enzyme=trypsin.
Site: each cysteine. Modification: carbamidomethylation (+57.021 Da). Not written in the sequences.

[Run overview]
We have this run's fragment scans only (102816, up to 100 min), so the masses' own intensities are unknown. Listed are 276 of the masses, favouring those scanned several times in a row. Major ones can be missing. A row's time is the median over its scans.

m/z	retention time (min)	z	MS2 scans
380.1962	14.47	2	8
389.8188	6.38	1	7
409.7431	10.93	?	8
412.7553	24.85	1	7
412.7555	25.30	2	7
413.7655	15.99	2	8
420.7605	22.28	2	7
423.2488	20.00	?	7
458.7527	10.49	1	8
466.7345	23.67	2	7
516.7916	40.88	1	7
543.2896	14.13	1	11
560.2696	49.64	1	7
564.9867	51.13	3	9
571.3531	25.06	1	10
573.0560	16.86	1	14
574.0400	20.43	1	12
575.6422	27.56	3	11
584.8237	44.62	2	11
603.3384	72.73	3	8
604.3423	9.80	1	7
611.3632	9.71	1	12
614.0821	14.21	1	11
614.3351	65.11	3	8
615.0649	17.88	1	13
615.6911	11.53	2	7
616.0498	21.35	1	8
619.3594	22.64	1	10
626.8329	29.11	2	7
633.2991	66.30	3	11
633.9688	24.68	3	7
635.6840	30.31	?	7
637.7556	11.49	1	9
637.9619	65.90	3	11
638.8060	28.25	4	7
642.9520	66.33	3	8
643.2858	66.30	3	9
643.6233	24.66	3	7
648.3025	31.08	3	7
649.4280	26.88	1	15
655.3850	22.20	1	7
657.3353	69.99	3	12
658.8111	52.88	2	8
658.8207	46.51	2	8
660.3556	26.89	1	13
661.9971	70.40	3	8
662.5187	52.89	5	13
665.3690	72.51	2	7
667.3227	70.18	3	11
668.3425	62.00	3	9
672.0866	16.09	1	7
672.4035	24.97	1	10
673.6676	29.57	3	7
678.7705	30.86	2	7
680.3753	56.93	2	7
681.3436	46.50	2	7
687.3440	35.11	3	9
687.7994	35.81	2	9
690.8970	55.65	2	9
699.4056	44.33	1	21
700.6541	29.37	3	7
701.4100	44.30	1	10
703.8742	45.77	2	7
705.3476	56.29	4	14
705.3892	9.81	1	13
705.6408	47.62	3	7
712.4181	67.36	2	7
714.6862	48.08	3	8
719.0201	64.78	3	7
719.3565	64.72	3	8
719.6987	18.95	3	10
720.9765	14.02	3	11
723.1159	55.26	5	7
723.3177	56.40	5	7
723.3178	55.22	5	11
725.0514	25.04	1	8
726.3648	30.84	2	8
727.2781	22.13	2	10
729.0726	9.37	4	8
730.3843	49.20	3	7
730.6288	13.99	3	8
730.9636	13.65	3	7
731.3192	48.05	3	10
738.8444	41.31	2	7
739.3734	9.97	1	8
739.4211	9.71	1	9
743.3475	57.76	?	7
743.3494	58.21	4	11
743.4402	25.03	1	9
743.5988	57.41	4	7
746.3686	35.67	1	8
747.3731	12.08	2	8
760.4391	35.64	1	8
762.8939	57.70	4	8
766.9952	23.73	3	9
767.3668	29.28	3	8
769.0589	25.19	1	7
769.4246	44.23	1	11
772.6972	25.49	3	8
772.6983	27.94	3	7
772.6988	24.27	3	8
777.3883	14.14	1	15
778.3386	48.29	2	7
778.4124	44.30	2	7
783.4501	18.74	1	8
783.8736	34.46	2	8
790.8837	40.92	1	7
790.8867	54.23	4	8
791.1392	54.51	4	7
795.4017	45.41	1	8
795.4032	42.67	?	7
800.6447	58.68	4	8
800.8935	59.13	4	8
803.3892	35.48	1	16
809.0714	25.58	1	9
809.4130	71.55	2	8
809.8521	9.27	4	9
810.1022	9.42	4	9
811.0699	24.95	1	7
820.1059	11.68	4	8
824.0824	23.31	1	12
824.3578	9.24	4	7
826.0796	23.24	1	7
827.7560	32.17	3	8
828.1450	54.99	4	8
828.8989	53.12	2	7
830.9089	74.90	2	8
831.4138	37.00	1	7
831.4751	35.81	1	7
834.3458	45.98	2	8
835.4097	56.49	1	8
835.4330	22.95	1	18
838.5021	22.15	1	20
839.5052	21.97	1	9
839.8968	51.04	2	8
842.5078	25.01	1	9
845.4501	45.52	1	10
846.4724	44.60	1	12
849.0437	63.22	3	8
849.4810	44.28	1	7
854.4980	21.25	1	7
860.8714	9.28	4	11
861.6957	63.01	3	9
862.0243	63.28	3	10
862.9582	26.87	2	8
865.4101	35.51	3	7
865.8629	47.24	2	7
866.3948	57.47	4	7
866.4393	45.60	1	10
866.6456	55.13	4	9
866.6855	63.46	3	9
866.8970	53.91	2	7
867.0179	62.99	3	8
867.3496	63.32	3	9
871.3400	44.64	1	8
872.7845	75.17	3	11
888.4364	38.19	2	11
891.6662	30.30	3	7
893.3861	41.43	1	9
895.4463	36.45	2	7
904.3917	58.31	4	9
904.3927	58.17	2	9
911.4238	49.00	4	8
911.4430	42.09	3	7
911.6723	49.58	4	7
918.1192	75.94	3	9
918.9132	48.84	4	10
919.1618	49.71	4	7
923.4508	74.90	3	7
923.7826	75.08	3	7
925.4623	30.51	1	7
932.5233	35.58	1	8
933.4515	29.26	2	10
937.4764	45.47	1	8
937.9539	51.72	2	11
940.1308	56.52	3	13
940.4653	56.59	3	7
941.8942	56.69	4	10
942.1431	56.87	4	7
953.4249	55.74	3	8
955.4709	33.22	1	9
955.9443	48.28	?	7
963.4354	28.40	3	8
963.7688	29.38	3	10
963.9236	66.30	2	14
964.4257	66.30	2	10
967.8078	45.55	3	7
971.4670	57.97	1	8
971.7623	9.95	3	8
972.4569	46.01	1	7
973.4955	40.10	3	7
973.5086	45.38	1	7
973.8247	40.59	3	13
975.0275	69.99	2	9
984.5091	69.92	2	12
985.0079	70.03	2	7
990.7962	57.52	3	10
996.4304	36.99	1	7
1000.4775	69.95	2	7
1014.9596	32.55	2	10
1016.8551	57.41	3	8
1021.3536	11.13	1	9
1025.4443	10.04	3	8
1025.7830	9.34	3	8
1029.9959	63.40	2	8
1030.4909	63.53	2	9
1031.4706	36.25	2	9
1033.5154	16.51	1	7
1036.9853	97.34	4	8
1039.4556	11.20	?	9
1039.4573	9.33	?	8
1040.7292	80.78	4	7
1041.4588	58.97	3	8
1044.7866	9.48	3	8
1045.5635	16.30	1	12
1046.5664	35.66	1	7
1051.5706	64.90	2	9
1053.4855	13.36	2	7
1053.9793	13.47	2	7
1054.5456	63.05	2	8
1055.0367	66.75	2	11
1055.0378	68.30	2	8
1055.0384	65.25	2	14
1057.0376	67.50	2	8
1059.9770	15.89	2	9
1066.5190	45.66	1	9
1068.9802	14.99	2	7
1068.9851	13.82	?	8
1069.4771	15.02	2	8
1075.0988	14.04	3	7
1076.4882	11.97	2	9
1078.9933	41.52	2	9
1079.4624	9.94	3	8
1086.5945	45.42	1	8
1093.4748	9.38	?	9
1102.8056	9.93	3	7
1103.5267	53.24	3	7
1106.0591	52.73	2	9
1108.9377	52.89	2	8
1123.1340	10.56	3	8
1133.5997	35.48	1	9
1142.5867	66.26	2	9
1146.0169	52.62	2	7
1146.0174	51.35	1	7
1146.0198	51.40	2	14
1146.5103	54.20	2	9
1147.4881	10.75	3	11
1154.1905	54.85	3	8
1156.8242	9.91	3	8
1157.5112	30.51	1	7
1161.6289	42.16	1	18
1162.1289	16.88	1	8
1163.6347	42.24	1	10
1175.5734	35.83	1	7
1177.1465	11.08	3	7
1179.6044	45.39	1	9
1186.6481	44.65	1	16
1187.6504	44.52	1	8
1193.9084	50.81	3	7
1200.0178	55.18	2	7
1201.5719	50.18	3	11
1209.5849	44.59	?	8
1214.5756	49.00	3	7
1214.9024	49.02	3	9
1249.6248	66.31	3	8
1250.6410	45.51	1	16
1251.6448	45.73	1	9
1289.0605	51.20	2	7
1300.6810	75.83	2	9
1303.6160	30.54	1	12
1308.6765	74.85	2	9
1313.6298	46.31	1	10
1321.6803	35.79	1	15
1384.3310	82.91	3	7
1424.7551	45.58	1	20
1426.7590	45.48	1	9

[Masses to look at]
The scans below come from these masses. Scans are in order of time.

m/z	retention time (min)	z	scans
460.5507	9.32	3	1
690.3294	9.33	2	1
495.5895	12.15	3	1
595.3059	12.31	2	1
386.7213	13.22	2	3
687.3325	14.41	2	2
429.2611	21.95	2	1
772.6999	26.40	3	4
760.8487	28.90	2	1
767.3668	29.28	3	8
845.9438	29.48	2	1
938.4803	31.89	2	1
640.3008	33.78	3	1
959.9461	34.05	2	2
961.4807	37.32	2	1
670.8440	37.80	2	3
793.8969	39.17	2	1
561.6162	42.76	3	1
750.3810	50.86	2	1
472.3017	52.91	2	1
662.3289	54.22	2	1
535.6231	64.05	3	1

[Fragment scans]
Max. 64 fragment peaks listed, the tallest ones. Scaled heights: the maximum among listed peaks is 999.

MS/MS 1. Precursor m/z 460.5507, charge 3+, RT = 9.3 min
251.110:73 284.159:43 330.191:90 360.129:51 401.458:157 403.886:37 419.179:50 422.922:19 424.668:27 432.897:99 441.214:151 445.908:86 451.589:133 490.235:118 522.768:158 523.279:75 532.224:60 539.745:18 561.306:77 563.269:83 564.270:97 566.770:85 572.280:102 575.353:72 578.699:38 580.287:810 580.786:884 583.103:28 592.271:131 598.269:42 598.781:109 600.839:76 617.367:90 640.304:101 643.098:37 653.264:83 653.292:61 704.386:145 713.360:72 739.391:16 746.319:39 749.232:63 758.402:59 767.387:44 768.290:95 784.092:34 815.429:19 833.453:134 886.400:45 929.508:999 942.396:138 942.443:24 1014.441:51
Top hit: GYDDPQTQKEAK (prob. 0.90)
Identified fragments: 522.768 [y9++]; 580.287 [y10++]; 580.786 [y10++ iso1]; 653.292 [y11-NH3++]; 704.386 [y6+]; 815.429 [y7-NH3+]; 929.508 [y8+]

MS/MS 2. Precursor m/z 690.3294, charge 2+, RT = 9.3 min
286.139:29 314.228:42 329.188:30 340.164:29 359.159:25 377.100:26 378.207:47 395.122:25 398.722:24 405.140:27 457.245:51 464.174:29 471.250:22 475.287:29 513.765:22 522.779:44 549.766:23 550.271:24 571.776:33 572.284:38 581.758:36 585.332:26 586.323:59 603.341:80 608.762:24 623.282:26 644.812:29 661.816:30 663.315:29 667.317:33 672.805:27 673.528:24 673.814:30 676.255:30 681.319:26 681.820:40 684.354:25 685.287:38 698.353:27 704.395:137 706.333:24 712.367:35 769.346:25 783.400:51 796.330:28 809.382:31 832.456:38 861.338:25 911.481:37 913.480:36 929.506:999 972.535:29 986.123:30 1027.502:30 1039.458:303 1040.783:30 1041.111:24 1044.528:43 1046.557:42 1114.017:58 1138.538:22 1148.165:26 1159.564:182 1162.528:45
The same neutral mass as scan 1, at another charge and at about the same time. Recurring here: scan 1's y6+, y8+ and y9++.
Top hit: GYDDPQTQKEAK (prob. 0.99)
Identified fragments: 329.188 [y3-H2O+]; 457.245 [internal-QKEA]; 475.287 [y4+]; 513.765 [y9-H2O++]; 522.779 [y9++]; 571.776 [y10-NH3++]; 581.758 [b10++]; 585.332 [y5-H2O+]; 586.323 [y5-NH3+]; 603.341 [y5+]; 608.762 [b11-NH3++]; 661.816 [y11++]; 676.255 [b6+]; 681.319 [precursor-H2O++]; 681.820 [precursor-NH3++]; 704.395 [y6+]; 712.367 [internal-PQTQKE]; 832.456 [y7+]; 911.481 [y8-H2O+]; 929.506 [y8+]; 1027.502 [y9-NH3+]; 1044.528 [y9+]; 1159.564 [y10+]

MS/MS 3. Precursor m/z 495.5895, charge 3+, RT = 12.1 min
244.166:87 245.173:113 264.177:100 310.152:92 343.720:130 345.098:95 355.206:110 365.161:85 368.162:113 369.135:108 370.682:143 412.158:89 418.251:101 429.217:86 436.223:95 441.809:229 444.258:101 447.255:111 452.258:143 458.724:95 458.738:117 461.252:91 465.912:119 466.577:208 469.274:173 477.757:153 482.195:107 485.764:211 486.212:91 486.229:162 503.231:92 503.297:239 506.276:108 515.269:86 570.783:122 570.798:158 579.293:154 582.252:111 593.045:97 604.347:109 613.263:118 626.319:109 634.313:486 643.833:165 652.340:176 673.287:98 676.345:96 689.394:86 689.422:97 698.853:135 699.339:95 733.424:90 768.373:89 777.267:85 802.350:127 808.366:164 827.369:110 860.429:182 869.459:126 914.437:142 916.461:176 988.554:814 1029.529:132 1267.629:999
Top hit: AQQQLYTHAAEPK (prob. 0.90)
Identified fragments: 244.166 [y2+]; 310.152 [b3-H2O+]; 429.217 [y11+++]; 458.724 [y8++]; 506.276 [y9-H2O++]; 515.269 [y9++]; 570.783 [y10-NH3++]; 579.293 [y10++]; 634.313 [y11-H2O++]; 652.340 [y6+]; 698.853 [y12-NH3++]; 916.461 [y8+]; 1029.529 [y9+]; 1267.629 [y11-H2O+]

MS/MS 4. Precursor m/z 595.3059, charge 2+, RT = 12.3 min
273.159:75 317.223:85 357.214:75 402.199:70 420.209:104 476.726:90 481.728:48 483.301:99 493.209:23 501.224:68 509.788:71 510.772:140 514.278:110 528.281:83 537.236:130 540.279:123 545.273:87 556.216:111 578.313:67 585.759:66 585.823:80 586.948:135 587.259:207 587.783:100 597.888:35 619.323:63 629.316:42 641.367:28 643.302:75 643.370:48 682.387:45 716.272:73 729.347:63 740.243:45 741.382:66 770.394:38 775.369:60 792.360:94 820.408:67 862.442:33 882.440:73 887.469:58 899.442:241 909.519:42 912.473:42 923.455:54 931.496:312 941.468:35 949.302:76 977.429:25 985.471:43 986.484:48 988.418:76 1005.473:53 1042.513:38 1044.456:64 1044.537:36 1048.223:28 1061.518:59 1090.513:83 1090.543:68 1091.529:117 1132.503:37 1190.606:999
Top hit: EEIREIESGK (prob. 0.90)
Identified fragments: 273.159 [y3-H2O+]; 402.199 [y4-H2O+]; 420.209 [y4+]; 528.281 [b4+]; 770.394 [b6+]; 899.442 [b7+]; 986.484 [b8+]

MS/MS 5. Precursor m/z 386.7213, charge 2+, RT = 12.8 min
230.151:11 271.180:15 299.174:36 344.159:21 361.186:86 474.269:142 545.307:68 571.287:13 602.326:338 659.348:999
Top hit: LGGAIEGR (prob. 0.99)
Identified fragments: 271.180 [a4+]; 299.174 [b4+]; 344.159 [y3-NH3+]; 361.186 [y3+]; 474.269 [y4+]; 545.307 [y5+]; 602.326 [y6+]; 659.348 [y7+]

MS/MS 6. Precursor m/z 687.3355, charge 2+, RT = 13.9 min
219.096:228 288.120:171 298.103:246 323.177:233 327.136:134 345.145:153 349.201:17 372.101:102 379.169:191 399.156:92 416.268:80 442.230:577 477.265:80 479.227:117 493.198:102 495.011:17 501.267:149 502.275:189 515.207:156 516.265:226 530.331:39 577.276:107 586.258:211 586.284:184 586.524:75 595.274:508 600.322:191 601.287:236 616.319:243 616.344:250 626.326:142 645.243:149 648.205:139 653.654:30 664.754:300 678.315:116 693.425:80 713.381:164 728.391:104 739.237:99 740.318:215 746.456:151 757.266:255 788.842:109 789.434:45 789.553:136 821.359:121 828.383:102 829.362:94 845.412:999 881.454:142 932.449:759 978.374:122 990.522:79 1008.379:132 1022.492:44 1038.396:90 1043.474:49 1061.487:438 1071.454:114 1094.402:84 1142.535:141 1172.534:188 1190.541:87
Top hit: ALQESGGN[Deamidated]AEAAVR (prob. 0.98)
Identified fragments: 416.268 [y4+]; 442.230 [b4+]; 586.284 [b6+]; 595.274 [y12++]; 616.344 [y6+]; 740.318 [b8-H2O+]; 828.383 [y9-NH3+]; 829.362 [b9+]; 845.412 [y9+]; 932.449 [y10+]; 1043.474 [y11-H2O+]; 1061.487 [y11+]; 1172.534 [y12-NH3+]

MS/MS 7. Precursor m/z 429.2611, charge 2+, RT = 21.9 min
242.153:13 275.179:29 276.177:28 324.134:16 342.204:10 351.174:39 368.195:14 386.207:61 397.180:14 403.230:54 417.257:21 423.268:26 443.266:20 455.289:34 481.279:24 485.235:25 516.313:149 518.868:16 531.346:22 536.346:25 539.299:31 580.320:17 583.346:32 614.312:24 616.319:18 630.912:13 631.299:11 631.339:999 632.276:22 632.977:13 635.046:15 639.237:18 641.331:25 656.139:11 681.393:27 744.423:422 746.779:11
Top hit: LLDIQQK (prob. 0.98)
Identified fragments: 342.204 [b3+]; 386.207 [y3-NH3+]; 403.230 [y3+]; 455.289 [b4+]; 485.235 [internal-DIQQ]; 516.313 [y4+]; 583.346 [b5+]; 614.312 [y5-NH3+]; 631.339 [y5+]; 744.423 [y6+]

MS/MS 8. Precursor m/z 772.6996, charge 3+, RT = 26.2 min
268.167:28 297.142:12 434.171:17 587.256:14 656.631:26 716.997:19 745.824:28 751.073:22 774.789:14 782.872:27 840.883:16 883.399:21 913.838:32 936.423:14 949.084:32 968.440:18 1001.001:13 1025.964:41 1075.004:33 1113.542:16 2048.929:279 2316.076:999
Top hit: APVPADSNSGVGEKADEELM[Oxidation]QR (prob. 0.60)
Identified fragments: 268.167 [b3+]; 782.872 [y14++]; 936.423 [y7+]; 2048.929 [y19+]; 2316.076 [precursor+]

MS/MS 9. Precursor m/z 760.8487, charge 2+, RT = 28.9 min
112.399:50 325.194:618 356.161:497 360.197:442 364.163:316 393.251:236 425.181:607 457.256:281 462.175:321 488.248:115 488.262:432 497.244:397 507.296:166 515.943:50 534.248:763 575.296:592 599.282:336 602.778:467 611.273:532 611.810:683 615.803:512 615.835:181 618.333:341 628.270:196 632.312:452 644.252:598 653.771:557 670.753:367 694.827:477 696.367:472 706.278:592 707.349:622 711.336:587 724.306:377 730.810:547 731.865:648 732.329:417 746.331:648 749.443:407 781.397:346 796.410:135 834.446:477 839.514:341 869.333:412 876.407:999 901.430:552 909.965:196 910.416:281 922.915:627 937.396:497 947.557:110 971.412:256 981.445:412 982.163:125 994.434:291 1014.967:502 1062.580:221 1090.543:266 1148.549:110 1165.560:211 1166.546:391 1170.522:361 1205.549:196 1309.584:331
Top hit: GGPSGPSAMFGSGAGAGR (prob. 0.99)
Identified fragments: 356.161 [b5+]; 360.197 [y4+]; 488.262 [y6+]; 575.296 [y7+]; 602.778 [y14-H2O++]; 611.273 [b8+]; 632.312 [y8+]; 694.827 [y16-H2O++]; 724.306 [b9-H2O+]; 732.329 [y17++]; 910.416 [y10+]; 981.445 [y11+]; 1165.560 [y13+]; 1205.549 [y14-NH3+]; 1309.584 [y15+]

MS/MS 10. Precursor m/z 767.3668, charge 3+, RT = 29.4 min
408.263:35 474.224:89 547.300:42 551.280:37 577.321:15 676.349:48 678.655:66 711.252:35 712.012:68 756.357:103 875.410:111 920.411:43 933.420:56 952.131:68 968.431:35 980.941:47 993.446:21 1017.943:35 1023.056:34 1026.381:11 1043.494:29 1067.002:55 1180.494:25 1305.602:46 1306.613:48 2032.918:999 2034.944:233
Top hit: APVPADSNSGVGEKADEELMQR (prob. 0.90)
Identified fragments: 547.300 [y4+]; 551.280 [b6+]; 676.349 [y5+]; 875.410 [y16++]; 920.411 [y7+]; 968.431 [y18++]; 1305.602 [y11+]; 1306.613 [y11+ iso1]; 2032.918 [y19+]

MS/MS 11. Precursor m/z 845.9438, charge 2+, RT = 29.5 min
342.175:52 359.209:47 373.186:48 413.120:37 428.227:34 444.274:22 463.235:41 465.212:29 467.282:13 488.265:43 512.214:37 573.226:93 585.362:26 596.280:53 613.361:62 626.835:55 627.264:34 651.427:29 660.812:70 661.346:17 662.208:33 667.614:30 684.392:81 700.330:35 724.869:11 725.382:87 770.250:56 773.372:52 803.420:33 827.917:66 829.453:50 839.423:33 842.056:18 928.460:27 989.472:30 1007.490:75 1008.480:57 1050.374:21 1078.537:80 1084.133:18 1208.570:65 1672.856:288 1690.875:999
Top hit: EIKLEAPHGDELPSR (prob. 0.90)
Identified fragments: 342.175 [y3-NH3+]; 359.209 [y3+]; 467.282 [b4-NH3+]; 488.265 [b9++]; 585.362 [a5+]; 613.361 [b5+]; 684.392 [b6+]; 724.869 [y13++]; 773.372 [y7+]; 989.472 [y9-H2O+]; 1007.490 [y9+]; 1078.537 [y10+]; 1690.875 [precursor+]

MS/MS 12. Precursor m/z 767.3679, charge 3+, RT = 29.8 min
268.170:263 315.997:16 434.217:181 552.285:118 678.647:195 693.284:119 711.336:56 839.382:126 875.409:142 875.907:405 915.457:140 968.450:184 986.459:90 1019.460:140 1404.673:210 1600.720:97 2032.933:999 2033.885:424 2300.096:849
Same precursor as scan 10 and at about the same time. The peaks in common include scan 10's y16++, y18++ and y19+.
Top hit: APVPADSNSGVGEKADEELMQR (prob. 0.90)
Identified fragments: 268.170 [b3+]; 434.217 [y3+]; 711.336 [y20+++]; 839.382 [b9+]; 875.409 [y16++]; 968.450 [y18++]; 1404.673 [y12+]; 2032.933 [y19+]; 2300.096 [precursor+]

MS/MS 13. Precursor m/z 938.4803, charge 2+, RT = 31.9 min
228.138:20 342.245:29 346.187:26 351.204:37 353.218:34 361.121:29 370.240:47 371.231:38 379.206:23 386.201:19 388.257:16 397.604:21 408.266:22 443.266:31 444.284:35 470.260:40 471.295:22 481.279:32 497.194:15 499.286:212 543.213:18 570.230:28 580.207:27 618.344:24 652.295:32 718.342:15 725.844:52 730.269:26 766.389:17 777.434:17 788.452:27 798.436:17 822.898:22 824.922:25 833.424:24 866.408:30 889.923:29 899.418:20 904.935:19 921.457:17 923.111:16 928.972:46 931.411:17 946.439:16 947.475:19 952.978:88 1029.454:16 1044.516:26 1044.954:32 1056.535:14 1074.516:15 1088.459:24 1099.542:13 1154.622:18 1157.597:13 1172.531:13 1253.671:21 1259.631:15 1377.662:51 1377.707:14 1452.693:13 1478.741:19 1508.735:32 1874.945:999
Top hit: GAKLEPTTADDSLELTSK (prob. 0.60)
Identified fragments: 353.218 [b4-NH3+]; 370.240 [b4+]; 471.295 [a5+]; 481.279 [b5-H2O+]; 499.286 [b5+]; 777.434 [y7+]; 798.436 [b8+]; 1099.542 [b11+]; 1377.662 [y13+]

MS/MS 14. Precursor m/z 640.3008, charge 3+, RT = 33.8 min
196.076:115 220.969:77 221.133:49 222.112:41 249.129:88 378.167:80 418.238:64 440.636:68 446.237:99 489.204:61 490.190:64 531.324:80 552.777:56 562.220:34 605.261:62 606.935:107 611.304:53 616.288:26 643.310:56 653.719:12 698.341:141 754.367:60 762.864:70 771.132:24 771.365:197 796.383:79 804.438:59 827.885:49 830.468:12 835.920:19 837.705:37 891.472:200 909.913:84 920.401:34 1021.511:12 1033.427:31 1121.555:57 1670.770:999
Top hit: TFEEQYTESCIIKDR (prob. 0.99)
Identified fragments: 378.167 [b3+]; 418.238 [y3+]; 446.237 [y7++]; 489.204 [b4-H2O+]; 531.324 [y4+]; 552.777 [y9-NH3++]; 698.341 [y11-NH3++]; 762.864 [y12-NH3++]; 771.365 [y12++]; 804.438 [y6+]; 891.472 [y7+]; 1121.555 [y9+]; 1670.770 [y13+]

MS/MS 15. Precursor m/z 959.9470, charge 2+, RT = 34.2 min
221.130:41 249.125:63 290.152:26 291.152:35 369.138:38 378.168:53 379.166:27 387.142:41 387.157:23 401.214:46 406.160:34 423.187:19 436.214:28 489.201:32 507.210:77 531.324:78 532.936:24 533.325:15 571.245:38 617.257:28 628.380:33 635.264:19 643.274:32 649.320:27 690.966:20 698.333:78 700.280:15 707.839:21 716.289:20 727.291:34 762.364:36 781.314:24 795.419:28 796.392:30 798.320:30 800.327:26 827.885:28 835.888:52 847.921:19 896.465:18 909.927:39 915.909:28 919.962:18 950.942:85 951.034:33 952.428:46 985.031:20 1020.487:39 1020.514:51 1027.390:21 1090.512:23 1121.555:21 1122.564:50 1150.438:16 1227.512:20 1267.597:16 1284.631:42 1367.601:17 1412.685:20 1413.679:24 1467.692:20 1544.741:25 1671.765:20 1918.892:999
The same neutral mass as scan 14, at another charge and at about the same time. Recurring here: that scan's b3+, y4+ and y9+.
Top hit: TFEEQYTESCIIKDR (prob. 0.99)
Identified fragments: 221.130 [a2+]; 249.125 [b2+]; 378.168 [b3+]; 401.214 [y3-NH3+]; 406.160 [internal-FEE]; 489.201 [b4-H2O+]; 507.210 [b4+]; 531.324 [y4+]; 617.257 [b5-H2O+]; 635.264 [b5+]; 698.333 [y11-NH3++]; 762.364 [y12-H2O++]; 781.314 [b6-NH3+]; 798.320 [b6+]; 835.888 [y13++]; 950.942 [precursor-H2O++]; 1020.514 [y8+]; 1121.555 [y9+]; 1267.597 [y10-NH3+]; 1284.631 [y10+]; 1412.685 [y11+]; 1413.679 [y11+ iso1]; 1918.892 [precursor+]

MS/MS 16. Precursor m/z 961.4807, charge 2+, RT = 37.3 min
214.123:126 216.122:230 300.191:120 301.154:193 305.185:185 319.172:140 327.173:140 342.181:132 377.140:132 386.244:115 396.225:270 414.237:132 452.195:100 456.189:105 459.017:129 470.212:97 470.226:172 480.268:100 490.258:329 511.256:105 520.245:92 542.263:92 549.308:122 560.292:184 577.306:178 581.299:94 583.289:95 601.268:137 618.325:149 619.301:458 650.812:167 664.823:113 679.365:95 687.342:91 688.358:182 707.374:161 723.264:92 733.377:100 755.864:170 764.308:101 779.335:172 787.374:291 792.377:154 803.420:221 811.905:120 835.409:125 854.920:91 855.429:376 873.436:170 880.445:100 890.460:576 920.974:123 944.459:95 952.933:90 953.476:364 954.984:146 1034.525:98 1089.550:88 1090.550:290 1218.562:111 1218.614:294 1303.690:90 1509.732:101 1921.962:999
Top hit: NVSIYQQQASALEANASK (prob. 0.99)
Identified fragments: 300.191 [internal-VSI]; 301.154 [b3+]; 305.185 [y3+]; 386.244 [a4+]; 396.225 [b4-H2O+]; 414.237 [b4+]; 490.258 [y5+]; 549.308 [a5+]; 577.306 [b5+]; 619.301 [y6+]; 664.823 [y13-NH3++]; 687.342 [b6-H2O+]; 803.420 [y8+]; 854.920 [y16++]; 873.436 [y9-NH3+]; 890.460 [y9+]; 944.459 [b8-NH3+]; 1089.550 [y11+]; 1303.690 [b12+]; 1921.962 [precursor+]

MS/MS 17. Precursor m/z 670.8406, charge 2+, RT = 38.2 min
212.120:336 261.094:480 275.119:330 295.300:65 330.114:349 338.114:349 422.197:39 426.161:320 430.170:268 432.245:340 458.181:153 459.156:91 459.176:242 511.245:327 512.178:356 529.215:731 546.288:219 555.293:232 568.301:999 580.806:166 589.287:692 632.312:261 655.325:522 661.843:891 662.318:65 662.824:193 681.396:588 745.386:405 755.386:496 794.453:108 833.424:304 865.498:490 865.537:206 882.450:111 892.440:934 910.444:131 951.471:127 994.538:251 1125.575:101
Top hit: QSMEALIHHFK (prob. 0.99)
Identified fragments: 330.114 [b3-NH3+]; 459.156 [b4-NH3+]; 529.215 [b5-H2O+]; 568.301 [y4+]; 589.287 [b10-NH3++]; 661.843 [precursor-H2O++]; 662.318 [precursor-NH3++]; 681.396 [y5+]; 755.386 [b7-H2O+]; 794.453 [y6+]; 865.498 [y7+]; 882.450 [a8+]; 892.440 [b8-H2O+]; 910.444 [b8+]; 994.538 [y8+]; 1125.575 [y9+]

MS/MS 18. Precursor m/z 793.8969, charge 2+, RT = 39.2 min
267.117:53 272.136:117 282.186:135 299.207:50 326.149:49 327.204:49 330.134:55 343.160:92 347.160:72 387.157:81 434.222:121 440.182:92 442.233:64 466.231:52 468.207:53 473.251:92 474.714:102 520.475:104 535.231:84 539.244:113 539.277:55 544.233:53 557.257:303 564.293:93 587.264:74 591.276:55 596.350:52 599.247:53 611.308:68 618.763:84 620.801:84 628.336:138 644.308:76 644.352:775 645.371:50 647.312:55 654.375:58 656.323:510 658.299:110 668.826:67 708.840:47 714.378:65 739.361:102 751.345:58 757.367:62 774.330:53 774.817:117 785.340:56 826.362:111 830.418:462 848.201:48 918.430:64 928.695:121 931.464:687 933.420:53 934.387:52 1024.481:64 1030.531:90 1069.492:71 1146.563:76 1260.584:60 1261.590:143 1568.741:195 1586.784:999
Top hit: VAGVDDVTGEPLMQR (prob. 0.99)
Identified fragments: 299.207 [a4+]; 327.204 [b4+]; 343.160 [internal-AGVD]; 434.222 [y3+]; 442.233 [b5+]; 466.231 [y8++]; 539.244 [b6-H2O+]; 557.257 [b6+]; 644.352 [y5+]; 656.323 [b7+]; 708.840 [y13++]; 739.361 [b8-H2O+]; 757.367 [b8+]; 830.418 [y7+]; 931.464 [y8+]; 1030.531 [y9+]; 1260.584 [y11+]; 1586.784 [precursor+]

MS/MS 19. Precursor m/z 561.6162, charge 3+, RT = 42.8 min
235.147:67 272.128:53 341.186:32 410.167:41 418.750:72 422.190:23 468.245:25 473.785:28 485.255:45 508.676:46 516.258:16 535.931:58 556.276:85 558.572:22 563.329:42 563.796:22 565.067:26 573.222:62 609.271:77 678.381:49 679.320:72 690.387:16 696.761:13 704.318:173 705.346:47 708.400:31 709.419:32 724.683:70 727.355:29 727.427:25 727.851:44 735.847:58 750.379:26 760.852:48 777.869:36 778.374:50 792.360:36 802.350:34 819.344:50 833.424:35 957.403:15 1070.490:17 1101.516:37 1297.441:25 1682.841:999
Top hit: KTGVDLLHDPWCNK (prob. 0.85)
Identified fragments: 704.318 [y5+]; 709.419 [b7-H2O+]; 727.355 [y12++]; 727.427 [b7+]; 727.851 [y12++ iso1]; 777.869 [y13++]; 778.374 [y13++ iso1]; 819.344 [y6+]

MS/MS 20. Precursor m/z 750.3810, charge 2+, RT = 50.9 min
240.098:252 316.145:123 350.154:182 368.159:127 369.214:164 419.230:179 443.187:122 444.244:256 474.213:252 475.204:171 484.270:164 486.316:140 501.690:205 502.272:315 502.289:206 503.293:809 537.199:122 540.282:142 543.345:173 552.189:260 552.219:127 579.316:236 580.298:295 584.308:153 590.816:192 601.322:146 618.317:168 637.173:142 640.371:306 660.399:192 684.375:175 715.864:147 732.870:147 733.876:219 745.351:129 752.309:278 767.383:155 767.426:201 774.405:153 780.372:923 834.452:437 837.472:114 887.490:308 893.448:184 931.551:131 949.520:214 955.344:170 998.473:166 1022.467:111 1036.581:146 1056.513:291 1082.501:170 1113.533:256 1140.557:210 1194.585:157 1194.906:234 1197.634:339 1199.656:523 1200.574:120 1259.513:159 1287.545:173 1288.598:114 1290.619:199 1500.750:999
Top hit: LVSSGYIYDPVMR (prob. 0.99)
Identified fragments: 369.214 [b4-H2O+]; 444.244 [b5+]; 484.270 [y4-H2O+]; 502.289 [y4+]; 780.372 [y6+]; 893.448 [y7+]; 998.473 [b9+]; 1056.513 [y8+]; 1113.533 [y9+]; 1194.585 [b11+]; 1200.574 [y10+]

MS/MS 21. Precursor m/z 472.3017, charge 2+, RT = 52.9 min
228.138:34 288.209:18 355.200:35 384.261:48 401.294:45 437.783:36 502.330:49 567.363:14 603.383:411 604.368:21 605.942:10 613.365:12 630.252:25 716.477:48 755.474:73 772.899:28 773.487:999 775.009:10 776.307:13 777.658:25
Top hit: AVGITTLLR (prob. 0.99)
Identified fragments: 228.138 [b3+]; 288.209 [y2+]; 384.261 [y3-NH3+]; 401.294 [y3+]; 502.330 [y4+]; 603.383 [y5+]; 716.477 [y6+]; 755.474 [y7-H2O+]; 773.487 [y7+]

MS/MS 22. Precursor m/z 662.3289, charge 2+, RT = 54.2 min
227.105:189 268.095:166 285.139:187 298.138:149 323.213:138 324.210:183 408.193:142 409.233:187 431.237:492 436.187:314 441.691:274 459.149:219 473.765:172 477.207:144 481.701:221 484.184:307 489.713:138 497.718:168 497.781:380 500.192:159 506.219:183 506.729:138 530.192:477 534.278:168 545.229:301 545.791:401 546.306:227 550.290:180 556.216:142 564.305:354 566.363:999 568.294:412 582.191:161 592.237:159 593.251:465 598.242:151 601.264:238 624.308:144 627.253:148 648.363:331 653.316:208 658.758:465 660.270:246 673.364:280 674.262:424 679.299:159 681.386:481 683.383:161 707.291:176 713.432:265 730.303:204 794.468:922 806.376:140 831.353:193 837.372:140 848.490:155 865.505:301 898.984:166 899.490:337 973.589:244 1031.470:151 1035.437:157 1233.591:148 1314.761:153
Compared with scan 17, the neutral mass is about 17.02 Da lighter. Recurring here: that scan's y4+, y5+, y6+ and y7+.
Top hit: [Gln->pyro-Glu]-QSMEALIHHFK (prob. 0.99)
Identified fragments: 431.237 [y3+]; 459.149 [b4+]; 497.781 [y8++]; 506.729 [b9-H2O++]; 530.192 [b5+]; 550.290 [y4-H2O+]; 568.294 [y4+]; 653.316 [precursor-H2O++]; 681.386 [y5+]; 794.468 [y6+]; 848.490 [y7-NH3+]; 865.505 [y7+]

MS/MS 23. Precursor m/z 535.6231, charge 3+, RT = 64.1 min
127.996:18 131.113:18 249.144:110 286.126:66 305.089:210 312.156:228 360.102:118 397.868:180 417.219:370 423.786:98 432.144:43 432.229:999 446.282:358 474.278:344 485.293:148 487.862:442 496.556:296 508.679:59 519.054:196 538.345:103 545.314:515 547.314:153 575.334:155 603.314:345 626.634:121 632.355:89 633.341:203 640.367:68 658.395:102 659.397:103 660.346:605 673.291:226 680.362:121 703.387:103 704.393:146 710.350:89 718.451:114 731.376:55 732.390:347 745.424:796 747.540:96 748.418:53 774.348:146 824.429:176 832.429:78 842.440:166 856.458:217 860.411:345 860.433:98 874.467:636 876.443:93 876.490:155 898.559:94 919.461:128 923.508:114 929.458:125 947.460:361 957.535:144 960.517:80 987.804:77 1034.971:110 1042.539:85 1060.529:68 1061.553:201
Top hit: RFGLEGAESLIPGMK (prob. 0.99)
Identified fragments: 432.229 [y4+]; 474.278 [b4+]; 545.314 [y5+]; 603.314 [b5+]; 658.395 [y6+]; 660.346 [b6+]; 703.387 [a7+]; 731.376 [b7+]; 745.424 [y7+]; 832.429 [a8+]; 856.458 [y8-H2O+]; 860.433 [b8+]; 874.467 [y8+]; 919.461 [a9+]; 929.458 [b9-H2O+]; 947.460 [b9+]; 1042.539 [b10-H2O+]; 1060.529 [b10+]

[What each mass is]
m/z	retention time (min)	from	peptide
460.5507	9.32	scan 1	GYDDPQTQKEAK
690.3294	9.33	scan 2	GYDDPQTQKEAK
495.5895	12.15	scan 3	AQQQLYTHAAEPK
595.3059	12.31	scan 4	EEIREIESGK
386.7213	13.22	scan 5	LGGAIEGR
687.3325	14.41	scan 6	ALQESGGN[Deamidated]AEAAVR
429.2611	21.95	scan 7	LLDIQQK
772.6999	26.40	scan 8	APVPADSNSGVGEKADEELM[Oxidation]QR (uncertain)
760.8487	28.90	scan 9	GGPSGPSAMFGSGAGAGR
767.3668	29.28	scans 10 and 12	APVPADSNSGVGEKADEELMQR
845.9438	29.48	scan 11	EIKLEAPHGDELPSR
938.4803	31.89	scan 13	GAKLEPTTADDSLELTSK (uncertain)
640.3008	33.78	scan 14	TFEEQYTESCIIKDR
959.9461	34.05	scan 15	TFEEQYTESCIIKDR
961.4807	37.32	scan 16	NVSIYQQQASALEANASK
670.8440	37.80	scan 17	QSMEALIHHFK
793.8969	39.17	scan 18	VAGVDDVTGEPLMQR
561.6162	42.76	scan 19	KTGVDLLHDPWCNK
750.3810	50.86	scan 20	LVSSGYIYDPVMR
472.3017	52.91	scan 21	AVGITTLLR
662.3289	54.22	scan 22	[Gln->pyro-Glu]-QSMEALIHHFK
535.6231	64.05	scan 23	RFGLEGAESLIPGMK